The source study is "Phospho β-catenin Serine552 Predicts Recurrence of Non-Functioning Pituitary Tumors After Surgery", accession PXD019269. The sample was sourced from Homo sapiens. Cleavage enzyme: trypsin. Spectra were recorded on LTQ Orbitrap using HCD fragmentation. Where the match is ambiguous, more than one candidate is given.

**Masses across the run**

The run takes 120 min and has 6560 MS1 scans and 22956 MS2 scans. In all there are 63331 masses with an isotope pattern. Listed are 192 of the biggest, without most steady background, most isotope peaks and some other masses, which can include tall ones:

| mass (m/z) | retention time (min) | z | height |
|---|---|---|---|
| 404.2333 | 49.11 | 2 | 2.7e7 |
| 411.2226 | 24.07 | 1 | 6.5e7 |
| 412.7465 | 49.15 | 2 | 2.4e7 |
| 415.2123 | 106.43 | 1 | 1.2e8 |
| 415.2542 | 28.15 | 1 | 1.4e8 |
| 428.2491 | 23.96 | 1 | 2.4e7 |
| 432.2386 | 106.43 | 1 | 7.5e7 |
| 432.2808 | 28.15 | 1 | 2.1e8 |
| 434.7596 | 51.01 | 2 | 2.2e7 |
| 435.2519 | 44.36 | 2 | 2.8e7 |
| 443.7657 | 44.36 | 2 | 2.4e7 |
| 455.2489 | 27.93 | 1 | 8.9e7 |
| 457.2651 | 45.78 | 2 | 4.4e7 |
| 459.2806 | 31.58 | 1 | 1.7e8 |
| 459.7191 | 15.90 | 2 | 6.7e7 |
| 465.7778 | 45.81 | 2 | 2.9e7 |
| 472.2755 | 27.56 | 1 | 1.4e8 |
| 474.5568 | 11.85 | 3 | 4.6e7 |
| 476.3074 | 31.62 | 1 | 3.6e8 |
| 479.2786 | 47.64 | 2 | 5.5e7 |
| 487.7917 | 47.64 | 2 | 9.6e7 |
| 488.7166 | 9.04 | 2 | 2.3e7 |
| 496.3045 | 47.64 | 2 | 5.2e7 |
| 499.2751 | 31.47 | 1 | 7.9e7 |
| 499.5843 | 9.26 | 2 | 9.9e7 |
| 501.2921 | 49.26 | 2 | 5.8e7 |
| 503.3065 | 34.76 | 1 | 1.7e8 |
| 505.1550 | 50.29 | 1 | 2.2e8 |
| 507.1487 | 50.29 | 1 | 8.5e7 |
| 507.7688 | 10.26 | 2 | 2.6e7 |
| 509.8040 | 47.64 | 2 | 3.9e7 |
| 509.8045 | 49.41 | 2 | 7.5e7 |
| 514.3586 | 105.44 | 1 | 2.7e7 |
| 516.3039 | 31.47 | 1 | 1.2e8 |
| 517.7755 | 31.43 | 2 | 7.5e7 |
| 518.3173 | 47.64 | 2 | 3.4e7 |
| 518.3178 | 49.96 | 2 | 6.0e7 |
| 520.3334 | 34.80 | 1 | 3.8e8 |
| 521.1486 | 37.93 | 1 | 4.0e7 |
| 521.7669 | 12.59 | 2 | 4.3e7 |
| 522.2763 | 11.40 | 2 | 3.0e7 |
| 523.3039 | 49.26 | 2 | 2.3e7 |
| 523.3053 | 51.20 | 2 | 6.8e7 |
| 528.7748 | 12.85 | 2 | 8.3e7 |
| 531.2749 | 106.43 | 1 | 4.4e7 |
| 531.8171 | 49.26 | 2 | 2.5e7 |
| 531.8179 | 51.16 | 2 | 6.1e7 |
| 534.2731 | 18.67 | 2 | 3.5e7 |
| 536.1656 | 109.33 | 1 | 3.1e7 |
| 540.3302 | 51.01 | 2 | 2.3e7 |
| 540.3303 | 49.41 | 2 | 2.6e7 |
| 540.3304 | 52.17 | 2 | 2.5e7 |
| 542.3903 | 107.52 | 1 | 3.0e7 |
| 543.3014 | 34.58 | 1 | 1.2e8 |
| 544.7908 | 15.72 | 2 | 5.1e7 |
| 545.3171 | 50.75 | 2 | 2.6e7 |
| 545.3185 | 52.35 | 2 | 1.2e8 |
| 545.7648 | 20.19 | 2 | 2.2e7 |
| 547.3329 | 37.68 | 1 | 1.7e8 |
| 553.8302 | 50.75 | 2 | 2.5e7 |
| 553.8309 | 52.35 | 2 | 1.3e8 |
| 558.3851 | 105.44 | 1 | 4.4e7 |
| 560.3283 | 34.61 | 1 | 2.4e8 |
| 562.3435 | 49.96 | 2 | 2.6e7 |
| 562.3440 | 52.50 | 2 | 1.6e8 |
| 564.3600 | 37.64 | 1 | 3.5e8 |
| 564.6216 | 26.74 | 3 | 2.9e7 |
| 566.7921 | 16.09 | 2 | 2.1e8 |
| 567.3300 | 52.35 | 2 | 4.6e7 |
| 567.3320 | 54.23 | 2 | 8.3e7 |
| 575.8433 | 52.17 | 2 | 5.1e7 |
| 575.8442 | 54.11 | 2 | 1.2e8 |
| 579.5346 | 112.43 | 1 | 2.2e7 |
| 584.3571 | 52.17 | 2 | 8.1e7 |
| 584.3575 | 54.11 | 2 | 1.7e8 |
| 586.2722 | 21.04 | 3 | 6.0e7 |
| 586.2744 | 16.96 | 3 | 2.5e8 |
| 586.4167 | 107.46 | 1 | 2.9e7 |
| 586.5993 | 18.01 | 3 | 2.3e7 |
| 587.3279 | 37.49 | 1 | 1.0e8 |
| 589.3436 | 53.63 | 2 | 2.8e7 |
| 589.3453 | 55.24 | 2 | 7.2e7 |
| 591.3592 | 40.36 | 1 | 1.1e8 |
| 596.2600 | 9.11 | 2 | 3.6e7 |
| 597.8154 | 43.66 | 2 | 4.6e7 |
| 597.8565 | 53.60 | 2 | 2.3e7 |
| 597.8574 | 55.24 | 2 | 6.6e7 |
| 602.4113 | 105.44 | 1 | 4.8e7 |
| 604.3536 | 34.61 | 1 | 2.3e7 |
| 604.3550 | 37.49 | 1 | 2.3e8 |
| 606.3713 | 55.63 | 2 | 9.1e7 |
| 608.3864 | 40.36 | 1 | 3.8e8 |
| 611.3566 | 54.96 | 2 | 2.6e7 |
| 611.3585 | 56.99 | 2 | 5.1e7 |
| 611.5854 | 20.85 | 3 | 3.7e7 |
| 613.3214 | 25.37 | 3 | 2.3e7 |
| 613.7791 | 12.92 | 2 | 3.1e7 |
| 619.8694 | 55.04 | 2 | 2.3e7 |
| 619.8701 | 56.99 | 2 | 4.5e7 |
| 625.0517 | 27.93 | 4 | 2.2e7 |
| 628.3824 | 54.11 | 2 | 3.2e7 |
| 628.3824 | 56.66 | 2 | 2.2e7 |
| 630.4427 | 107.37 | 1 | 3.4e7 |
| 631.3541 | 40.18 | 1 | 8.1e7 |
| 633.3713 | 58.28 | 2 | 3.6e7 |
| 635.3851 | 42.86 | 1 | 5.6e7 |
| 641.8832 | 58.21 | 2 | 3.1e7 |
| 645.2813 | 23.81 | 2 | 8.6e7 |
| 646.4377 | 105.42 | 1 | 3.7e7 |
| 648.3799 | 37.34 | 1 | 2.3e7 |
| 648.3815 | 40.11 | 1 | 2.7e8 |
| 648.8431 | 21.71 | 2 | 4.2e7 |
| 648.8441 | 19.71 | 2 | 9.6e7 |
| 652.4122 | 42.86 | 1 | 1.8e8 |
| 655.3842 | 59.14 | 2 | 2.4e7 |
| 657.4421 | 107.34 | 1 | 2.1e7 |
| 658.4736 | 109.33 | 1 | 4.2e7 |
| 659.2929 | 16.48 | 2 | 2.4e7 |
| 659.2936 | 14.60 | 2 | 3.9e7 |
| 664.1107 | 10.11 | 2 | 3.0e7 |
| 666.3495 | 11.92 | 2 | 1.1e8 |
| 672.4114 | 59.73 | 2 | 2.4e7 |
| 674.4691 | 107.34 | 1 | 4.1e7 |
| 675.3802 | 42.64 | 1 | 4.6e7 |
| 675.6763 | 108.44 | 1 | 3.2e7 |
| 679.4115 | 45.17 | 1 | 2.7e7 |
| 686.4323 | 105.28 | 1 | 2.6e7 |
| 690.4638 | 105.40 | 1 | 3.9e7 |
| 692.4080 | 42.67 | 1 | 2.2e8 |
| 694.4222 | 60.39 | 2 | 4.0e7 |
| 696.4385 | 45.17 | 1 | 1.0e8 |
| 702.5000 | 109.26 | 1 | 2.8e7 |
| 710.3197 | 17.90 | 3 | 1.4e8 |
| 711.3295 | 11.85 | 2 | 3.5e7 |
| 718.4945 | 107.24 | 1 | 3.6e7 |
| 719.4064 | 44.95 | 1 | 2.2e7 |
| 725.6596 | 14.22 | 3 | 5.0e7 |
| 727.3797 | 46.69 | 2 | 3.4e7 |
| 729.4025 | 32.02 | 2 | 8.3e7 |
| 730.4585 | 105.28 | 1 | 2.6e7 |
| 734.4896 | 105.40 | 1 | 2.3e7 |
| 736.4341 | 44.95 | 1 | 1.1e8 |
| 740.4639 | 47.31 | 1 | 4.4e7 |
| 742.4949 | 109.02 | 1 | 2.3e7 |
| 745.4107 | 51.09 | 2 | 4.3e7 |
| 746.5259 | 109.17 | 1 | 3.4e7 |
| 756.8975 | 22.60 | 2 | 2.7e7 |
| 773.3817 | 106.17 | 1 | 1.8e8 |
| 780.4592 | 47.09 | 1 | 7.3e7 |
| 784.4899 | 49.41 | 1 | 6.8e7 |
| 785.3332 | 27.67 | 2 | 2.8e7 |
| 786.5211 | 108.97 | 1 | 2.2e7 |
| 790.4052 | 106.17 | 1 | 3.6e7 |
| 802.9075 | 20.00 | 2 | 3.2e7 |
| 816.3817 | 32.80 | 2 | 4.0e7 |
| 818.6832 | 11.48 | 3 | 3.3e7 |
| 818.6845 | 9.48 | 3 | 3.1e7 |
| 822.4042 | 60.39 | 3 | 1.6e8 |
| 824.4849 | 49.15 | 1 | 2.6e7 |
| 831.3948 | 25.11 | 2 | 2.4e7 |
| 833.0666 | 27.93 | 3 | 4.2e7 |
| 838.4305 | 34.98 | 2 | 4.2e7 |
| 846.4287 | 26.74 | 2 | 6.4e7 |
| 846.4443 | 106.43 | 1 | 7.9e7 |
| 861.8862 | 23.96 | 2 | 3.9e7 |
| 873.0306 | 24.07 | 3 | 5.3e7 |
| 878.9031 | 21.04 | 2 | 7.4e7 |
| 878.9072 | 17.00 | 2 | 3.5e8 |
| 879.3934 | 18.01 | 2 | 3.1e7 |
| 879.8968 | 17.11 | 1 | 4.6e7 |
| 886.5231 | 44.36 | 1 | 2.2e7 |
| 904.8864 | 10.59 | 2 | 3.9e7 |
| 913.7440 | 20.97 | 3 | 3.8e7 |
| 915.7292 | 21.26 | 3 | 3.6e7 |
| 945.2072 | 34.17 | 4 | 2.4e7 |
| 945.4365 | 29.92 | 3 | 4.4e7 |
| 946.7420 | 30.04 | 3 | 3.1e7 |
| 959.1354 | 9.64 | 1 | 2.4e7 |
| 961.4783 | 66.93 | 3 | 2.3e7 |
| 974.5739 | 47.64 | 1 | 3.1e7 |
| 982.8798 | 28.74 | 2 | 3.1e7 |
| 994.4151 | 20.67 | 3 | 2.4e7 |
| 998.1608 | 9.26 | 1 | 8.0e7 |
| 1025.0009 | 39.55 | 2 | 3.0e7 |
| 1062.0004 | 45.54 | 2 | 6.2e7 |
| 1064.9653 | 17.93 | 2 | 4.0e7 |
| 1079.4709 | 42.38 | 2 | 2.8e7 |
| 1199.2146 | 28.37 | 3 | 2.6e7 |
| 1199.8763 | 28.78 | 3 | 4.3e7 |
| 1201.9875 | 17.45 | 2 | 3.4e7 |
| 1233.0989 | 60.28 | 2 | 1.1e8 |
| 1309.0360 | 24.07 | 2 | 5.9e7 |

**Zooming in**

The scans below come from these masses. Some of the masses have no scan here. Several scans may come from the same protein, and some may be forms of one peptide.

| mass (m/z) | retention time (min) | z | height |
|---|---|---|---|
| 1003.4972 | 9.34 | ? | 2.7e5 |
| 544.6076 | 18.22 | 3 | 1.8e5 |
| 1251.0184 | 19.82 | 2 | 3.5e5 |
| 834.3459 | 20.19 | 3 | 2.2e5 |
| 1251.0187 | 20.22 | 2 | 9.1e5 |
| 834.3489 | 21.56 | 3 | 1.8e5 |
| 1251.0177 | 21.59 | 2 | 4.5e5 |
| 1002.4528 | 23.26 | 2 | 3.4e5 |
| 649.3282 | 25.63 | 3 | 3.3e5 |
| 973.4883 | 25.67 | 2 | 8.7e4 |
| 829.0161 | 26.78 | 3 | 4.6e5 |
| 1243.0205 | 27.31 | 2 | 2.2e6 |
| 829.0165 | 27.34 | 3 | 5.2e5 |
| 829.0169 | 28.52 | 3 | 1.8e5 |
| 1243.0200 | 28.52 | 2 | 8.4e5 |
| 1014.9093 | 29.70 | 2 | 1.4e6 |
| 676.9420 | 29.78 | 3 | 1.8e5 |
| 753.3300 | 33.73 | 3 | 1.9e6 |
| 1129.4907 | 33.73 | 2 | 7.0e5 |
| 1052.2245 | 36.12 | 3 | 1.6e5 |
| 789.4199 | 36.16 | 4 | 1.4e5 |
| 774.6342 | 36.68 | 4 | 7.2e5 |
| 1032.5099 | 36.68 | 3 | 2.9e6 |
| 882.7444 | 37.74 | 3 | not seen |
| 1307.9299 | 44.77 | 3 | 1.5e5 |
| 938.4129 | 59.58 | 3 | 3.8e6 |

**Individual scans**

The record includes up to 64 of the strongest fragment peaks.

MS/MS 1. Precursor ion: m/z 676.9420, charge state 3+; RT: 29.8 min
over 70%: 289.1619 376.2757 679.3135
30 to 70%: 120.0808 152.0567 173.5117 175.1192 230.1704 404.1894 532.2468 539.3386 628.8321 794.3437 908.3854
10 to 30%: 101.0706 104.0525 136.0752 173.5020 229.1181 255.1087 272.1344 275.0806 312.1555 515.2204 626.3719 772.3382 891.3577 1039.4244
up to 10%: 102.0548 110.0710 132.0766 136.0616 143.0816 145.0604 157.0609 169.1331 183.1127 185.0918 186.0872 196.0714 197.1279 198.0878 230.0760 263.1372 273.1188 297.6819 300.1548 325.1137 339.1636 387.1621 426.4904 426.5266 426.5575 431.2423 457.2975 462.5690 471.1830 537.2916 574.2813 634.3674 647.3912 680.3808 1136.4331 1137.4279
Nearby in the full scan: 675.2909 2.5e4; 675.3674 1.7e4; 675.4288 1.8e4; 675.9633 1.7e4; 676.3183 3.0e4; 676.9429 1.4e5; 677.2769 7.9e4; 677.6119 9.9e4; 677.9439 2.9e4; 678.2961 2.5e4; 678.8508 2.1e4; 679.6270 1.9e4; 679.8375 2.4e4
Explained peaks: 101.0706 is a(2), 102.0548 is Imm-E, 104.0525 is Imm-M, 120.0808 is Imm-F, 145.0604 is int. GS, 175.1192 is y(1), 186.0872 is b(3), 230.0760 is int. ND, 255.1087 is b(4)-H2O, 272.1344 is y(2)-NH3, 273.1188 is b(4), 275.0806 is int. NC(+57.02), 289.1619 is y(2), 387.1621 is y(3)-NH3, 404.1894 is y(3), 471.1830 is b(6)-H2O, 515.2204 is y(4)-NH3, 532.2468 is y(4), 679.3135 is y(5), 794.3437 is y(6), 891.3577 is y(7)-NH3, 908.3854 is y(7), 1039.4244 is y(8), 1136.4331 is y(9)-NH3, 1137.4279 is y(9)-NH3 isotope
Peptide: GAGSSEINC(+57.02)NMNDFQDNR
Match probability: 99%
From: Intermembrane lipid transfer protein VPS13D (VPS13D, Q5THJ4)

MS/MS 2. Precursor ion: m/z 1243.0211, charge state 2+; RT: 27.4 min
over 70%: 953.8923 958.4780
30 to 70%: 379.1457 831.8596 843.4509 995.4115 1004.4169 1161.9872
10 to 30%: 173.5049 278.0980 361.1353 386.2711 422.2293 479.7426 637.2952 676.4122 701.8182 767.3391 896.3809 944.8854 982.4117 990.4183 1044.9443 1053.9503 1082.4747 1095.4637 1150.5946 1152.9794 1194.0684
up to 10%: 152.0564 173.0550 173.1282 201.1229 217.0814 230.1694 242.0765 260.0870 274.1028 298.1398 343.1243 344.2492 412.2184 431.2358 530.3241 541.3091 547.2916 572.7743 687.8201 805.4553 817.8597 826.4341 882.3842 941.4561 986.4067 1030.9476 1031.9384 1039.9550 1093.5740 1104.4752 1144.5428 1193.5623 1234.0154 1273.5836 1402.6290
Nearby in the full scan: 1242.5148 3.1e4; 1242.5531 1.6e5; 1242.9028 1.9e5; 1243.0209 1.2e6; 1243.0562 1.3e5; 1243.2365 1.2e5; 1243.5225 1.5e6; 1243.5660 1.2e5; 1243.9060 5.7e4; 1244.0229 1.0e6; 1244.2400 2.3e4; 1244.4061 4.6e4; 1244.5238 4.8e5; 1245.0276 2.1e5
Explained peaks: 173.0550 is int. DG, 173.1282 is int. TV-CO, 201.1229 is int. TV, 217.0814 is int. TD, 230.1694 is whole tag, 260.0870 is y(3)-H2O, 274.1028 is int. TN(+0.98)G, 278.0980 is y(3), 361.1353 is y(4)-H2O, 379.1457 is y(4), 386.2711 is b(1), 530.3241 is b(3), 637.2952 is b(10)^2+, 701.8182 is b(11)^2+, 767.3391 is b(12)^2+, 831.8596 is b(13)^2+, 843.4509 is b(6), 896.3809 is b(14)^2+, 941.4561 is b(7)-NH3, 944.8854 is b(15)-H2O^2+, 953.8923 is b(15)^2+, 958.4780 is b(7), 995.4115 is b(16)-H2O^2+, 1004.4169 is b(16)^2+, 1044.9443 is b(17)-H2O^2+, 1053.9503 is b(17)^2+, 1095.4637 is b(18)-H2O^2+, 1104.4752 is b(18)^2+, 1144.5428 is b(9), 1152.9794 is b(19)-H2O^2+, 1161.9872 is b(19)^2+, 1234.0154 is precursor-H2O^2+, 1273.5836 is b(10), 1402.6290 is b(11)
Peptide: (+229.16)-RSGPTDDGEEEMEEDTVTN(+0.98)GS
Match probability: 99%
From: U2 small nuclear ribonucleoprotein A' (SNRPA1, P09661)

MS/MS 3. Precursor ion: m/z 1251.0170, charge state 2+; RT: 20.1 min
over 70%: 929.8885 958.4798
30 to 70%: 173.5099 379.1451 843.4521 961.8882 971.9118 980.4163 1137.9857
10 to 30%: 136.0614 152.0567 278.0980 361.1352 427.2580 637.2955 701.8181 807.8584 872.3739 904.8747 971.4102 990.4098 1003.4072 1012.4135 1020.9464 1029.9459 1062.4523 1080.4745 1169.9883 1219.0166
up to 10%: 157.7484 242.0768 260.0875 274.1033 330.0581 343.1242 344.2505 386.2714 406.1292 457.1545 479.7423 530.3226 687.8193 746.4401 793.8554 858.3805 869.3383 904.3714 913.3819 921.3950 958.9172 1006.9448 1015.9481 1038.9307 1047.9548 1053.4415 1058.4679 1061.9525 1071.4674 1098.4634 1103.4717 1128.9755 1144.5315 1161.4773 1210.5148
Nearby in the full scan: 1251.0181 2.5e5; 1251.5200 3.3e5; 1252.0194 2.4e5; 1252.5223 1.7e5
Against scan 2, this peptide measures about 15.99 Da heavier. Shared peaks include scan 2's b(3), b(6), b(7), b(9), b(10)^2+, b(11)^2+, y(3) and y(4). Shifted by that mass, divided by the ion's charge: scan 2's b(14)^2+ to 904.3714, b(15)^2+ to 961.8882, b(16)^2+ to 1012.4135, b(17)^2+ to 1061.9525, b(19)^2+ to 1169.9883.
Explained peaks: 260.0875 is y(3)-H2O, 274.1033 is int. TN(+0.98)G, 278.0980 is y(3), 361.1352 is y(4)-H2O, 379.1451 is y(4), 386.2714 is b(1), 406.1292 is int. EEM(+15.99), 530.3226 is b(3), 637.2955 is b(10)^2+, 701.8181 is b(11)^2+, 843.4521 is b(6), 904.3714 is b(14)^2+, 958.4798 is b(7), 961.8882 is b(15)^2+, 1003.4072 is b(16)-H2O^2+, 1012.4135 is b(16)^2+, 1053.4415 is b(17)-NH3^2+, 1061.9525 is b(17)^2+, 1062.4523 is b(17)^2+ isotope, 1103.4717 is b(18)-H2O^2+, 1144.5315 is b(9), 1161.4773 is b(19)-NH3^2+, 1169.9883 is b(19)^2+, 1219.0166 is precursor-CH4SO^2+
Peptide: (+229.16)-RSGPTDDGEEEM(+15.99)EEDTVTN(+0.98)GS
Match probability: 99%
From: U2 small nuclear ribonucleoprotein A' (SNRPA1, P09661)

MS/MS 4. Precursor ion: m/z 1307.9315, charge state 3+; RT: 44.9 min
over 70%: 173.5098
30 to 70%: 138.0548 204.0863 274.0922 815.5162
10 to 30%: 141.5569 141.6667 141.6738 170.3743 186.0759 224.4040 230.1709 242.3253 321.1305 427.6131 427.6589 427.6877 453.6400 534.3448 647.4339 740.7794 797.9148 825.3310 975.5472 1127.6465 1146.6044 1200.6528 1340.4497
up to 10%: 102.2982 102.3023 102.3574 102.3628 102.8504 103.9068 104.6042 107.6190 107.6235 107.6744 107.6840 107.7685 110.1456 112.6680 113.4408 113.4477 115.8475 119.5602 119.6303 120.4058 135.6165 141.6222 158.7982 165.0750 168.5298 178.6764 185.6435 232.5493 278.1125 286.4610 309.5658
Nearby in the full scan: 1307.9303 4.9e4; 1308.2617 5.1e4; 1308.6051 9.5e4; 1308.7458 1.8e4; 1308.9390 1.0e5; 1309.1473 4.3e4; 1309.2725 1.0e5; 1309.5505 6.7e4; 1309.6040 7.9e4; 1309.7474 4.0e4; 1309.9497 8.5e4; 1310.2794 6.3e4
Explained peaks: 230.1709 is whole tag, 534.3448 is y(3), 647.4339 is y(4), 797.9148 is y(16)-H3PO4^2+, 815.5162 is y(6), 975.5472 is y(7), 1200.6528 is y(10)
Peptide: (+42.01)-AEPSAATQSHSISSSSFGAEPSAPGGGGS(+79.97)PGAC(+57.02)PALGTK(+229.16)
Match probability: 50%
From: Reticulon-3 (RTN3, O95197), if the peptide is right

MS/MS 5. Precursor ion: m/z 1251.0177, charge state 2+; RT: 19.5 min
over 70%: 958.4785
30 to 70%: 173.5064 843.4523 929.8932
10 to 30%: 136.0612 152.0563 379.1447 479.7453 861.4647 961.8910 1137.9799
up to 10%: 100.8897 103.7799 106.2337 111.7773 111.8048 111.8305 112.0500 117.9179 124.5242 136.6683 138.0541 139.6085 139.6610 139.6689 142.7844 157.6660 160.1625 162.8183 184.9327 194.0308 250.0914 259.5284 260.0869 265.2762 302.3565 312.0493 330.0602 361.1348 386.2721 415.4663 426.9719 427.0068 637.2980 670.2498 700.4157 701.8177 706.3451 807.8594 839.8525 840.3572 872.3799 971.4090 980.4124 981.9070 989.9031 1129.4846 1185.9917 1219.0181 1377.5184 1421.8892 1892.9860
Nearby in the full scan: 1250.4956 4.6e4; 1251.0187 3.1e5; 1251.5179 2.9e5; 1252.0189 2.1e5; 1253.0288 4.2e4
Same precursor as scan 3. The peaks in common include scan 3's b(1), b(6), b(7), b(10)^2+, b(11)^2+, b(15)^2+ and y(4).
Explained peaks: 260.0869 is y(3)-H2O, 361.1348 is y(4)-H2O, 379.1447 is y(4), 386.2721 is b(1), 637.2980 is b(10)^2+, 701.8177 is b(11)^2+, 839.8525 is b(13)^2+, 840.3572 is b(13)^2+ isotope, 843.4523 is b(6), 958.4785 is b(7), 961.8910 is b(15)^2+, 1219.0181 is precursor-CH4SO^2+
Peptide: (+229.16)-RSGPTDDGEEEM(+15.99)EEDTVTN(+0.98)GS
Match probability: 60%
From: U2 small nuclear ribonucleoprotein A' (SNRPA1, P09661), if the peptide is right

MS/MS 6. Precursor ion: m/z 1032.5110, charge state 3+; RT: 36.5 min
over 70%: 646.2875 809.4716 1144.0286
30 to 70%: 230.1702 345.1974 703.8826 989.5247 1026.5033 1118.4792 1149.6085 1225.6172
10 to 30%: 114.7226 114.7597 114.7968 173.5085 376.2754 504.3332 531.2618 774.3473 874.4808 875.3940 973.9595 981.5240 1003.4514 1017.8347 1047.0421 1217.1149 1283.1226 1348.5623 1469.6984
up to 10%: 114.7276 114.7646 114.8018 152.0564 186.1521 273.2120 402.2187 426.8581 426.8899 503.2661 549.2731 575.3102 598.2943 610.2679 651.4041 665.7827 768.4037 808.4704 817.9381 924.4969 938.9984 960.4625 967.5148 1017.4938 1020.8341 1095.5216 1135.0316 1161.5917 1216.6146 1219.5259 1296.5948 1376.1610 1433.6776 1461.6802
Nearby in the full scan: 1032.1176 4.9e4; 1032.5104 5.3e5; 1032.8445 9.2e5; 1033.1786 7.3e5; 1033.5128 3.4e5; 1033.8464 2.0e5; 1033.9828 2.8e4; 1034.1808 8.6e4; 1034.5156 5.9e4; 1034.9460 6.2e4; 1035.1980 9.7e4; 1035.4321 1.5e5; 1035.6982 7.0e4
Explained peaks: 230.1702 is whole tag, 345.1974 is b(1), 376.2754 is y(1), 402.2187 is b(2), 503.2661 is a(3), 504.3332 is y(2), 531.2618 is b(3), 575.3102 is y(9)^2+, 646.2875 is b(4), 651.4041 is y(3), 703.8826 is y(11)^2+, 768.4037 is y(12)^2+, 774.3473 is b(5), 809.4716 is y(5), 817.9381 is y(13)^2+, 874.4808 is y(14)^2+, 875.3940 is b(6), 924.4969 is y(6), 938.9984 is y(15)^2+, 973.9595 is b(15)^2+, 981.5240 is y(7), 989.5247 is y(16)^2+, 1003.4514 is b(7), 1026.5033 is precursor-H2O^3+, 1047.0421 is y(17)^2+, 1118.4792 is b(8), 1135.0316 is b(19)-H2O^2+, 1144.0286 is b(19)^2+, 1149.6085 is y(9), 1161.5917 is y(19)^2+, 1216.6146 is y(20)-H2O^2+, 1217.1149 is y(20)-NH3^2+, 1219.5259 is b(9), 1225.6172 is y(20)^2+, 1283.1226 is y(21)^2+, 1296.5948 is b(22)^2+, 1348.5623 is b(10), 1376.1610 is y(23)^2+
Peptide: (+229.16)-DGEDQTQDTELVETRPAGDGTFQK(+229.16)
Match probability: 99%
From: HLA class I histocompatibility antigen, A alpha chain (HLA-A, P04439) (or a close relative)

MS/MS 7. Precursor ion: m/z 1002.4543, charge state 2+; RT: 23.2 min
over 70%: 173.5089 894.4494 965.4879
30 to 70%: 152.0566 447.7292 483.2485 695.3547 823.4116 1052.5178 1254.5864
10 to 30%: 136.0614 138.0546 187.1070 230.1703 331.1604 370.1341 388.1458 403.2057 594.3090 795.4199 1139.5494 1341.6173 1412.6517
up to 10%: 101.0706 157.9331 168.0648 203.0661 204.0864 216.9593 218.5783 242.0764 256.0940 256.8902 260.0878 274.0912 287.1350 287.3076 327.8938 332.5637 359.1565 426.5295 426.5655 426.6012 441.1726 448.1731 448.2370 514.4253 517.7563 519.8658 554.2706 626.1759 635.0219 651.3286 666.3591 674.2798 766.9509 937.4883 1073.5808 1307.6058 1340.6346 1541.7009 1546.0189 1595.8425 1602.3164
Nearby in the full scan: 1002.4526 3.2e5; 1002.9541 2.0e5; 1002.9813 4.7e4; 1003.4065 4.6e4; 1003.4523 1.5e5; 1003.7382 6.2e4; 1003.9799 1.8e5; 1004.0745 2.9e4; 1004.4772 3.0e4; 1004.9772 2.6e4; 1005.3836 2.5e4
Explained peaks: 101.0706 is Imm-Q, 187.1070 is y(2)-H2O, 203.0661 is int. SD, 230.1703 is whole tag, 242.0764 is int. GSD-H2O, 260.0878 is int. GSD, 287.1350 is int. SAQ, 359.1565 is int. GSDV, 388.1458 is int. QGSD, 594.3090 is b(4), 695.3547 is b(5), 795.4199 is a(6), 823.4116 is b(6), 894.4494 is b(7), 937.4883 is a(8), 965.4879 is b(8), 1052.5178 is b(9), 1139.5494 is b(10), 1254.5864 is b(11), 1341.6173 is b(12), 1412.6517 is b(13)
Peptide: (+229.16)-GGSYTQAASSDSAQGSDVS
Match probability: 99%
From: HLA class I histocompatibility antigen, A alpha chain (HLA-A, P04439)

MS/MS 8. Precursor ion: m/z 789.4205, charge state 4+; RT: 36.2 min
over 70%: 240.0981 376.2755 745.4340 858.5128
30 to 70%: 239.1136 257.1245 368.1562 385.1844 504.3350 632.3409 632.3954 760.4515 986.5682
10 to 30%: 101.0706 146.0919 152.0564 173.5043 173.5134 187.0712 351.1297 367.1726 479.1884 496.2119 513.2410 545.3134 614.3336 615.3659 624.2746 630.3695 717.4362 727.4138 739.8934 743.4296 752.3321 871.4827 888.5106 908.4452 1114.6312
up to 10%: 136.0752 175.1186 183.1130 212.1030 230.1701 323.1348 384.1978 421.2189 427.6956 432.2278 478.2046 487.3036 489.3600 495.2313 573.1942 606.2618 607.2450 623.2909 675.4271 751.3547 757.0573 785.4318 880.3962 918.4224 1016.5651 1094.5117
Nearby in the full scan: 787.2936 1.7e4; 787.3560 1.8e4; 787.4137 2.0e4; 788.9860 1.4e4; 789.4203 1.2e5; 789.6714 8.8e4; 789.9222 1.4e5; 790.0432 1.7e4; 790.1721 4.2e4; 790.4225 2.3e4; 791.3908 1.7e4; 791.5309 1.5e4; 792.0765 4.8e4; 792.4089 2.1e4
Explained peaks: 101.0706 is Imm-Q, 230.1701 is whole tag, 257.1245 is int. QQ, 385.1844 is int. QQQ, 432.2278 is b(2), 487.3036 is y(2)-NH3, 504.3350 is y(2), 513.2410 is int. QQQQ, 545.3134 is b(3), 614.3336 is b(4)-H2O, 615.3659 is y(3)-NH3, 632.3409 is b(4), 632.3954 is y(3), 717.4362 is a(5), 727.4138 is b(5)-H2O, 743.4296 is y(4)-NH3, 745.4340 is b(5), 760.4515 is y(4), 858.5128 is b(6), 871.4827 is y(5)-NH3, 888.5106 is y(5), 986.5682 is b(7), 1016.5651 is y(6), 1114.6312 is b(8)
Peptide: (+229.16)-SDLSLIQQQQQQQQQQQQQQK(+229.16)Q
Match probability: 99%
From: Protein FAM171B (FAM171B, Q6P995)

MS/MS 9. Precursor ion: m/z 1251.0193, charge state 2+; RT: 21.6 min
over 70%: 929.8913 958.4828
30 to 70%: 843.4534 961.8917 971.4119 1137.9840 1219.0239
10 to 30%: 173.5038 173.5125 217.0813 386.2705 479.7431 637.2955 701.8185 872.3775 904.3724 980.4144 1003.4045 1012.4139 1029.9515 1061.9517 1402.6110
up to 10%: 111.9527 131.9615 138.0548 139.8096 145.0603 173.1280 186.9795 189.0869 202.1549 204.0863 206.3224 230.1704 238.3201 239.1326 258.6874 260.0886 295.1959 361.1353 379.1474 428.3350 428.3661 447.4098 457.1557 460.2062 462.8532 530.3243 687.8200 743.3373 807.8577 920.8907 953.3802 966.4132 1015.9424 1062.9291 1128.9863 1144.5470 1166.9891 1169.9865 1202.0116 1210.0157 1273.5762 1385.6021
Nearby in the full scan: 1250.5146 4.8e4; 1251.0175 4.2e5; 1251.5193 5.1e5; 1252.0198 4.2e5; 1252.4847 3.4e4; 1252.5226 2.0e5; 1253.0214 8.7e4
Same precursor as scan 3. Recurring here: that scan's b(10)^2+, b(11)^2+, b(14)^2+, b(15)^2+, b(16)^2+, b(17)^2+, b(19)^2+ and y(4).
Explained peaks: 145.0603 is y(2)-H2O, 189.0869 is int. TD-CO, 217.0813 is int. TD, 230.1704 is whole tag, 260.0886 is y(3)-H2O, 361.1353 is y(4)-H2O, 379.1474 is y(4), 386.2705 is b(1), 460.2062 is y(5)-H2O, 530.3243 is b(3), 637.2955 is b(10)^2+, 701.8185 is b(11)^2+, 843.4534 is b(6), 904.3724 is b(14)^2+, 953.3802 is b(15)-NH3^2+, 958.4828 is b(7), 961.8917 is b(15)^2+, 1003.4045 is b(16)-H2O^2+, 1012.4139 is b(16)^2+, 1061.9517 is b(17)^2+, 1144.5470 is b(9), 1169.9865 is b(19)^2+, 1219.0239 is precursor-CH4SO^2+, 1273.5762 is b(10), 1385.6021 is b(11)-NH3, 1402.6110 is b(11)
Peptide: (+229.16)-RSGPTDDGEEEM(+15.99)EEDTVTN(+0.98)GS
Match probability: 90%
From: U2 small nuclear ribonucleoprotein A' (SNRPA1, P09661)

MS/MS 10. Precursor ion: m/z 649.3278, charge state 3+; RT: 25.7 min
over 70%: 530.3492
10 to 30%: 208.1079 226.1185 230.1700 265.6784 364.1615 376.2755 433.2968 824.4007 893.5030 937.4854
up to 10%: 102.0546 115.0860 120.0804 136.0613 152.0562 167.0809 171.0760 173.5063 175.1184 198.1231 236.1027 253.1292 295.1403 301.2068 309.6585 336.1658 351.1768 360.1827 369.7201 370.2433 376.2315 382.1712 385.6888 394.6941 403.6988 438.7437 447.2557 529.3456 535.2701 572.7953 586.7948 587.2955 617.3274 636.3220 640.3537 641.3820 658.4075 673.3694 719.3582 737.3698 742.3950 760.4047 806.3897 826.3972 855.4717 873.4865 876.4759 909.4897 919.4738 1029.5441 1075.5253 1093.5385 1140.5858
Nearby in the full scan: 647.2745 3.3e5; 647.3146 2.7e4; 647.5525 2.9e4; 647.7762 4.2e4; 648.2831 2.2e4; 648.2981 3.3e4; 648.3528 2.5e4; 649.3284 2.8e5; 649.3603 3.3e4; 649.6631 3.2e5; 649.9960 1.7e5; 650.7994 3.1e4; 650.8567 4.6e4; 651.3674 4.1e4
Explained peaks: 198.1231 is int. PQ-CO, 226.1185 is int. PQ, 230.1700 is whole tag, 265.6784 is y(3)^2+, 301.2068 is b(1), 369.7201 is y(5)-NH3^2+, 376.2755 is y(1), 433.2968 is y(2), 530.3492 is y(3), 535.2701 is b(3), 636.3220 is b(4), 641.3820 is y(4)-NH3, 658.4075 is y(4), 673.3694 is b(5)-CH4SO, 719.3582 is b(5)-H2O, 737.3698 is b(5), 760.4047 is b(6)-CH4SO, 806.3897 is b(6)-H2O, 824.4007 is b(6), 873.4865 is b(7)-CH4SO, 909.4897 is a(7), 919.4738 is b(7)-H2O, 937.4854 is b(7), 1093.5385 is b(9)-H3PO4
Peptide: (+229.16)-AM(+15.99)STTSISS(+79.97)PQPGK(+229.16)
Match probability: 85%
Also possible: (+229.16)-AM(+15.99)STTSIS(+79.97)SPQPGK(+229.16) (confidence 15%)
Localization is not certain.
From: Drebrin-like protein (DBNL, Q9UJU6)

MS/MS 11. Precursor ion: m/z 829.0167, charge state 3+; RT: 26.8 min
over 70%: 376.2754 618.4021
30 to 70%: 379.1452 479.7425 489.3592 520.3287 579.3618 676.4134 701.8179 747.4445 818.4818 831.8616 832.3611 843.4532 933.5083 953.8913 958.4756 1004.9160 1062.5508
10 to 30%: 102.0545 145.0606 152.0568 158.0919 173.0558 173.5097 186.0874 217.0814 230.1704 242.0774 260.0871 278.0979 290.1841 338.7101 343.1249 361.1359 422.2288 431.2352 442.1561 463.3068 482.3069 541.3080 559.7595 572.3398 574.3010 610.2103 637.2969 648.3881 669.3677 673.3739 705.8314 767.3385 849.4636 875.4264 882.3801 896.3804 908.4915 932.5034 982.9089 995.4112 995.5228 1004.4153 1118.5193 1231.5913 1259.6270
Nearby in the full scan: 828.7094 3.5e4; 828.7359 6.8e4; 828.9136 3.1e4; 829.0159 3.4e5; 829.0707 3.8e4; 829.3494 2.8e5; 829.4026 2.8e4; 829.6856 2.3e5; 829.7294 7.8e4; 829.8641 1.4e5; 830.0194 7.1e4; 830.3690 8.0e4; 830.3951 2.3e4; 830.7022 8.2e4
Same neutral mass as scan 2, at another charge. The peaks in common include scan 2's b(11)^2+, b(12)^2+, b(13)^2+, b(14)^2+, b(15)^2+, b(16)^2+, y(3) and y(4).
Explained peaks: 102.0545 is Imm-E, 145.0606 is y(2)-H2O, 230.1704 is whole tag, 260.0871 is y(3)-H2O, 278.0979 is y(3), 361.1359 is y(4)-H2O, 379.1452 is y(4), 422.2288 is b(6)^2+, 479.7425 is b(7)^2+, 637.2969 is b(10)^2+, 701.8179 is b(11)^2+, 767.3385 is b(12)^2+, 831.8616 is b(13)^2+, 832.3611 is b(13)^2+ isotope, 843.4532 is b(6), 896.3804 is b(14)^2+, 953.8913 is b(15)^2+, 958.4756 is b(7), 995.4112 is b(16)-H2O^2+, 1004.4153 is b(16)^2+, 1004.9160 is b(16)^2+ isotope
Peptide: (+229.16)-RSGPTDDGEEEMEEDTVTN(+0.98)GS
Match probability: 80%
From: U2 small nuclear ribonucleoprotein A' (SNRPA1, P09661), if the peptide is right

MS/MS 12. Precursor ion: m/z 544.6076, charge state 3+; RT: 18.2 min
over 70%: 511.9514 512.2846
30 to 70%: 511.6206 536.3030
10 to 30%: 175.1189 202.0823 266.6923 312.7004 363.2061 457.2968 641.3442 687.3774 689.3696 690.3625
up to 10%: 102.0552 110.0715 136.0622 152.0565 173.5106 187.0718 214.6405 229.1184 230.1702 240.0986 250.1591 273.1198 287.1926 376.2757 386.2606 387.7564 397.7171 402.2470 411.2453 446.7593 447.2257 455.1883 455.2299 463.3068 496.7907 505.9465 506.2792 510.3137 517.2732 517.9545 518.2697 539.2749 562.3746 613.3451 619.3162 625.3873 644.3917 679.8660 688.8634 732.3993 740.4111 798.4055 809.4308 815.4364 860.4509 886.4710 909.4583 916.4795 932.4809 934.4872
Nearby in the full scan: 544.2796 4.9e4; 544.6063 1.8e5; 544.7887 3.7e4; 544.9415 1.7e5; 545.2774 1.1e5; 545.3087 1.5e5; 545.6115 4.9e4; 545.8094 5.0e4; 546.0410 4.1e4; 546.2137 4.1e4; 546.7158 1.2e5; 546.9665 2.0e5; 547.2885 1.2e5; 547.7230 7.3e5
Explained peaks: 102.0552 is Imm-E, 175.1189 is y(1), 214.6405 is y(3)^2+, 230.1702 is whole tag, 250.1591 is y(4)^2+, 287.1926 is b(1), 363.2061 is y(6)^2+, 386.2606 is b(2), 397.7171 is y(7)-H3PO4^2+, 411.2453 is y(3)-NH3, 455.2299 is y(8)-H3PO4^2+, 457.2968 is b(3), 511.9514 is precursor-H3PO4^3+, 512.2846 is precursor-H3PO4^3+ isotope, 539.2749 is y(10)-H3PO4^2+, 625.3873 is b(5), 740.4111 is b(6), 809.4308 is b(7)-H3PO4, 909.4583 is y(8)-H3PO4
Peptide: (+229.16)-GVAPADS(+79.97)PEAPRR
Match probability: 99%
From: Ankyrin repeat and IBR domain-containing protein 1 (ANKIB1, Q9P2G1)

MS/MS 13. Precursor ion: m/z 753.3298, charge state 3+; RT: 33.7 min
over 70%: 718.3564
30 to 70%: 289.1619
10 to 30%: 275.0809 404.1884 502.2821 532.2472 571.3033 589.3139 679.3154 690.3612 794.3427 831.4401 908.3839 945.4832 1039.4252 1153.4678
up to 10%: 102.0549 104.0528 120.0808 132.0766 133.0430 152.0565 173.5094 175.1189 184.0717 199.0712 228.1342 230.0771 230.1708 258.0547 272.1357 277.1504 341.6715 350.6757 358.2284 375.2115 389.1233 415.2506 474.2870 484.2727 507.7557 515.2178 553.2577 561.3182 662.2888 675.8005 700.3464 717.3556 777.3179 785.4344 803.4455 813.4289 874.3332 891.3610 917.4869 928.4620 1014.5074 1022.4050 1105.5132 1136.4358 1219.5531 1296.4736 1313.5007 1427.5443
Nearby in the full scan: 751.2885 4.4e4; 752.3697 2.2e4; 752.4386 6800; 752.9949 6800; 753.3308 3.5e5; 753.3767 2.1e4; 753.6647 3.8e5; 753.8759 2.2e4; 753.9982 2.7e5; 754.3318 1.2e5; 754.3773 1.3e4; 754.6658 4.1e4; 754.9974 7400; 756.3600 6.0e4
Relative to scan 1, this peptide measures about 229.16 Da heavier. Shared peaks include that scan's y(1), y(2), y(3), y(4), y(5), y(6), y(7) and y(8). Shifted by that mass: scan 1's b(3) to 415.2506, b(4) to 502.2821.
Explained peaks: 102.0549 is Imm-E, 104.0528 is Imm-M, 120.0808 is Imm-F, 133.0430 is Imm-C(cam), 175.1189 is y(1), 228.1342 is int. IN, 230.0771 is int. ND, 230.1708 is whole tag, 272.1357 is y(2)-NH3, 275.0809 is int. NC(+57.02), 289.1619 is y(2), 358.2284 is b(2), 389.1233 is int. NC(+57.02)N, 404.1884 is y(3), 415.2506 is b(3), 474.2870 is a(4), 484.2727 is b(4)-H2O, 502.2821 is b(4), 515.2178 is y(4)-NH3, 532.2472 is y(4), 561.3182 is a(5), 571.3033 is b(5)-H2O, 589.3139 is b(5), 662.2888 is y(5)-NH3, 679.3154 is y(5), 690.3612 is a(6), 700.3464 is b(6)-H2O, 718.3564 is b(6), 777.3179 is y(6)-NH3, 794.3427 is y(6), 803.4455 is a(7), 813.4289 is b(7)-H2O, 831.4401 is b(7), 891.3610 is y(7)-NH3, 908.3839 is y(7), 917.4869 is a(8), 928.4620 is b(8)-NH3, 945.4832 is b(8), 1022.4050 is y(8)-NH3, 1039.4252 is y(8), 1105.5132 is b(9), 1136.4358 is y(9)-NH3, 1153.4678 is y(9), 1219.5531 is b(10), 1296.4736 is y(10)-NH3, 1313.5007 is y(10), 1427.5443 is y(11)
Peptide: (+229.16)-GAGSSEINC(+57.02)NMNDFQDNR
Match probability: 99%
From: Intermembrane lipid transfer protein VPS13D (VPS13D, Q5THJ4)

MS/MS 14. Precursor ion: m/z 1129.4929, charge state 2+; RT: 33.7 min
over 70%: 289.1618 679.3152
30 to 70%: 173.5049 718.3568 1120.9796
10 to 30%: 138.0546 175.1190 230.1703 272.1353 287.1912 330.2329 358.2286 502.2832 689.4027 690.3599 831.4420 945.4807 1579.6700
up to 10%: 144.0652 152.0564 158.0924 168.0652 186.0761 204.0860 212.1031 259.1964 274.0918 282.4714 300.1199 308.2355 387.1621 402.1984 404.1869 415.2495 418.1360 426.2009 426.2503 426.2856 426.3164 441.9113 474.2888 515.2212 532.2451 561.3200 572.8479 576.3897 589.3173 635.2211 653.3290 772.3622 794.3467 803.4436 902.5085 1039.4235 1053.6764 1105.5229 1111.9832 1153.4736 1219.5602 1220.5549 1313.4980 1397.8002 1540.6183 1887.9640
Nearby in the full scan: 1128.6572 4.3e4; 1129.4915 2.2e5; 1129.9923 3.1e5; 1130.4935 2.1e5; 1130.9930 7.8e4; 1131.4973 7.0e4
Same neutral mass as scan 13, at another charge and at about the same time. Shared peaks include scan 13's y(2), y(3), y(4), y(5), y(6), y(8), y(9) and y(10).
Explained peaks: 158.0924 is y(1)-NH3, 175.1190 is y(1), 230.1703 is whole tag, 259.1964 is a(1), 272.1353 is y(2)-NH3, 287.1912 is b(1), 289.1618 is y(2), 330.2329 is a(2), 358.2286 is b(2), 387.1621 is y(3)-NH3, 404.1869 is y(3), 415.2495 is b(3), 474.2888 is a(4), 502.2832 is b(4), 515.2212 is y(4)-NH3, 532.2451 is y(4), 561.3200 is a(5), 589.3173 is b(5), 679.3152 is y(5), 690.3599 is a(6), 718.3568 is b(6), 794.3467 is y(6), 803.4436 is a(7), 831.4420 is b(7), 945.4807 is b(8), 1039.4235 is y(8), 1105.5229 is b(9), 1120.9796 is precursor-NH3^2+, 1153.4736 is y(9), 1219.5602 is b(10), 1220.5549 is b(10) isotope, 1313.4980 is y(10), 1540.6183 is y(12), 1579.6700 is b(13)
Peptide: (+229.16)-GAGSSEINC(+57.02)NMNDFQDNR
Match probability: 99%
From: Intermembrane lipid transfer protein VPS13D (VPS13D, Q5THJ4)

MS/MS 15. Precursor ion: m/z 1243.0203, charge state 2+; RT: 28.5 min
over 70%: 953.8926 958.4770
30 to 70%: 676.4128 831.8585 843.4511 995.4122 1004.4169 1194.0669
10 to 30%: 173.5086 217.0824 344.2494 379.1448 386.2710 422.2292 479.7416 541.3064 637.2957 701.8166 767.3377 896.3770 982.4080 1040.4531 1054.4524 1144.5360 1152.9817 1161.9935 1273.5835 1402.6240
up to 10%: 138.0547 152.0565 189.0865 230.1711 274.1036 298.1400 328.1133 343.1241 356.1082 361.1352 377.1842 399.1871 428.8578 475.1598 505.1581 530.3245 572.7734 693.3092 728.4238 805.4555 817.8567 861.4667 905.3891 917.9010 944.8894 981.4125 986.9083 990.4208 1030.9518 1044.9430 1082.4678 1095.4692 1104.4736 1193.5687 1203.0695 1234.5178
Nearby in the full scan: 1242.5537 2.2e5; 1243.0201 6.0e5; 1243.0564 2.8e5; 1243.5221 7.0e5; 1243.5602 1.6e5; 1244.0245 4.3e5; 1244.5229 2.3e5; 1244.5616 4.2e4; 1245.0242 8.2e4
The same precursor as scan 2. Shared peaks include that scan's b(12)^2+, b(13)^2+, b(14)^2+, b(15)^2+, b(16)^2+, b(18)^2+, b(19)^2+ and y(4).
Explained peaks: 189.0865 is int. TD-CO, 217.0824 is int. TD, 230.1711 is whole tag, 274.1036 is int. TN(+0.98)G, 361.1352 is y(4)-H2O, 379.1448 is y(4), 386.2710 is b(1), 505.1581 is int. MEED, 530.3245 is b(3), 637.2957 is b(10)^2+, 693.3092 is b(11)-NH3^2+, 701.8166 is b(11)^2+, 728.4238 is b(5), 767.3377 is b(12)^2+, 831.8585 is b(13)^2+, 843.4511 is b(6), 896.3770 is b(14)^2+, 944.8894 is b(15)-H2O^2+, 953.8926 is b(15)^2+, 958.4770 is b(7), 995.4122 is b(16)-H2O^2+, 1004.4169 is b(16)^2+, 1044.9430 is b(17)-H2O^2+, 1095.4692 is b(18)-H2O^2+, 1104.4736 is b(18)^2+, 1144.5360 is b(9), 1152.9817 is b(19)-H2O^2+, 1161.9935 is b(19)^2+, 1273.5835 is b(10), 1402.6240 is b(11)
Peptide: (+229.16)-RSGPTDDGEEEMEEDTVTN(+0.98)GS
Match probability: 90%
From: U2 small nuclear ribonucleoprotein A' (SNRPA1, P09661)

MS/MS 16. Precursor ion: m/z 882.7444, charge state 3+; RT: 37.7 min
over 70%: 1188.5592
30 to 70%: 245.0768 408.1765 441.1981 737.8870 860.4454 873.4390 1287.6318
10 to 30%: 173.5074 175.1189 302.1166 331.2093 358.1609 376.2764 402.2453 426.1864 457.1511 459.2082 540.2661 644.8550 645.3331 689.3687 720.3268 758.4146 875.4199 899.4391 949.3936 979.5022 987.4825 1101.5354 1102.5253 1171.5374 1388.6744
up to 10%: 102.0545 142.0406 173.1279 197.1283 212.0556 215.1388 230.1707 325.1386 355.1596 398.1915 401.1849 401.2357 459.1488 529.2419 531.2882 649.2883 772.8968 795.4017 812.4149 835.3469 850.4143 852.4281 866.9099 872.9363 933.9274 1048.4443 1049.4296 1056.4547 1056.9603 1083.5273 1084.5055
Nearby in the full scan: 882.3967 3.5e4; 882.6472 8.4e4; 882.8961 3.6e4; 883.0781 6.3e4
Explained peaks: 102.0545 is Imm-E, 175.1189 is y(1), 230.1707 is whole tag, 401.2357 is b(2), 649.2883 is y(7), 720.3268 is y(8), 812.4149 is b(6), 835.3469 is y(9), 899.4391 is b(7), 949.3936 is y(10), 1083.5273 is b(9), 1171.5374 is y(23)-H2O^2+
Peptide: (+229.16)-GNPGEQSPSPEQFINN(+0.98)AGAGDSSR
Match probability: 80%
From: Centrosomal protein of 41 kDa (CEP41, Q9BYV8), if the peptide is right

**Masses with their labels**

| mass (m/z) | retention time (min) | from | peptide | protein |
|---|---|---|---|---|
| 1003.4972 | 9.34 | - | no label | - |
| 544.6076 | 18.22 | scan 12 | (+229.16)-GVAPADS(+79.97)PEAPRR | ANKIB1 |
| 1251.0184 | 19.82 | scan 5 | (+229.16)-RSGPTDDGEEEM(+15.99)EEDTVTN(+0.98)GS (uncertain) | SNRPA1, if the peptide is right |
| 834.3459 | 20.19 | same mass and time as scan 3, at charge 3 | (+229.16)-RSGPTDDGEEEM(+15.99)EEDTVTN(+0.98)GS | SNRPA1 |
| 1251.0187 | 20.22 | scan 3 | (+229.16)-RSGPTDDGEEEM(+15.99)EEDTVTN(+0.98)GS | SNRPA1 |
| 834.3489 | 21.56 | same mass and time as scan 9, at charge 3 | (+229.16)-RSGPTDDGEEEM(+15.99)EEDTVTN(+0.98)GS | SNRPA1 |
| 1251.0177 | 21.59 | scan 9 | (+229.16)-RSGPTDDGEEEM(+15.99)EEDTVTN(+0.98)GS | SNRPA1 |
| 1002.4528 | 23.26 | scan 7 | (+229.16)-GGSYTQAASSDSAQGSDVS | HLA-A |
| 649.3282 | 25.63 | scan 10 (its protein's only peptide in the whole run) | (+229.16)-AM(+15.99)STTSISS(+79.97)PQPGK(+229.16) (site uncertain) | DBNL (rests on one peptide) |
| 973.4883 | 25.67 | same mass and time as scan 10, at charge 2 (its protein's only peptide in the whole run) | (+229.16)-AM(+15.99)STTSISS(+79.97)PQPGK(+229.16) (site uncertain) | DBNL (rests on one peptide) |
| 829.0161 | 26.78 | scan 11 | (+229.16)-RSGPTDDGEEEMEEDTVTN(+0.98)GS (uncertain) | SNRPA1, if the peptide is right |
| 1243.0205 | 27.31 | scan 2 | (+229.16)-RSGPTDDGEEEMEEDTVTN(+0.98)GS | SNRPA1 |
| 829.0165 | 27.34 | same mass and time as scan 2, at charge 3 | (+229.16)-RSGPTDDGEEEMEEDTVTN(+0.98)GS | SNRPA1 |
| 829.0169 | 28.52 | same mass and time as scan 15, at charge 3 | (+229.16)-RSGPTDDGEEEMEEDTVTN(+0.98)GS | SNRPA1 |
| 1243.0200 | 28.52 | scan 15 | (+229.16)-RSGPTDDGEEEMEEDTVTN(+0.98)GS | SNRPA1 |
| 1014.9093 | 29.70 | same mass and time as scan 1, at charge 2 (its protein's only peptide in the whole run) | GAGSSEINC(+57.02)NMNDFQDNR | VPS13D (rests on one peptide) |
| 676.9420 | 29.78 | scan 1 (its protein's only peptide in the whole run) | GAGSSEINC(+57.02)NMNDFQDNR | VPS13D (rests on one peptide) |
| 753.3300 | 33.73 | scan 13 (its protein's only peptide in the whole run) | (+229.16)-GAGSSEINC(+57.02)NMNDFQDNR | VPS13D (rests on one peptide) |
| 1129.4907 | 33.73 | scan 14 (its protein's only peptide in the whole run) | (+229.16)-GAGSSEINC(+57.02)NMNDFQDNR | VPS13D (rests on one peptide) |
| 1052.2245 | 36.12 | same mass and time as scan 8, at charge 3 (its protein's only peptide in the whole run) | (+229.16)-SDLSLIQQQQQQQQQQQQQQK(+229.16)Q | FAM171B (rests on one peptide) |
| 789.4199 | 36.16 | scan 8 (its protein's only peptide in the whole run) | (+229.16)-SDLSLIQQQQQQQQQQQQQQK(+229.16)Q | FAM171B (rests on one peptide) |
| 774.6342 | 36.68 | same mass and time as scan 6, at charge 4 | (+229.16)-DGEDQTQDTELVETRPAGDGTFQK(+229.16) | HLA-A (or a close relative) |
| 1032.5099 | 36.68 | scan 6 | (+229.16)-DGEDQTQDTELVETRPAGDGTFQK(+229.16) | HLA-A (or a close relative) |
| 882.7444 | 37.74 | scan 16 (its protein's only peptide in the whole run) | (+229.16)-GNPGEQSPSPEQFINN(+0.98)AGAGDSSR (uncertain) | CEP41, if the peptide is right (rests on one peptide) |
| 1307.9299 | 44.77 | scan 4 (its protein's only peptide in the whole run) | (+42.01)-AEPSAATQSHSISSSSFGAEPSAPGGGGS(+79.97)PGAC(+57.02)PALGTK(+229.16) (uncertain) | RTN3, if the peptide is right (rests on one peptide) |
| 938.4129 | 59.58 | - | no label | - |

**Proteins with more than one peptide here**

- Scans 6 and 7: 2 peptides of HLA class I histocompatibility antigen, A alpha chain (HLA-A, P04439). These scans cover residues 244-267 and 341-359 of its 365 residues. 1 of the peptides could also come from a close relative.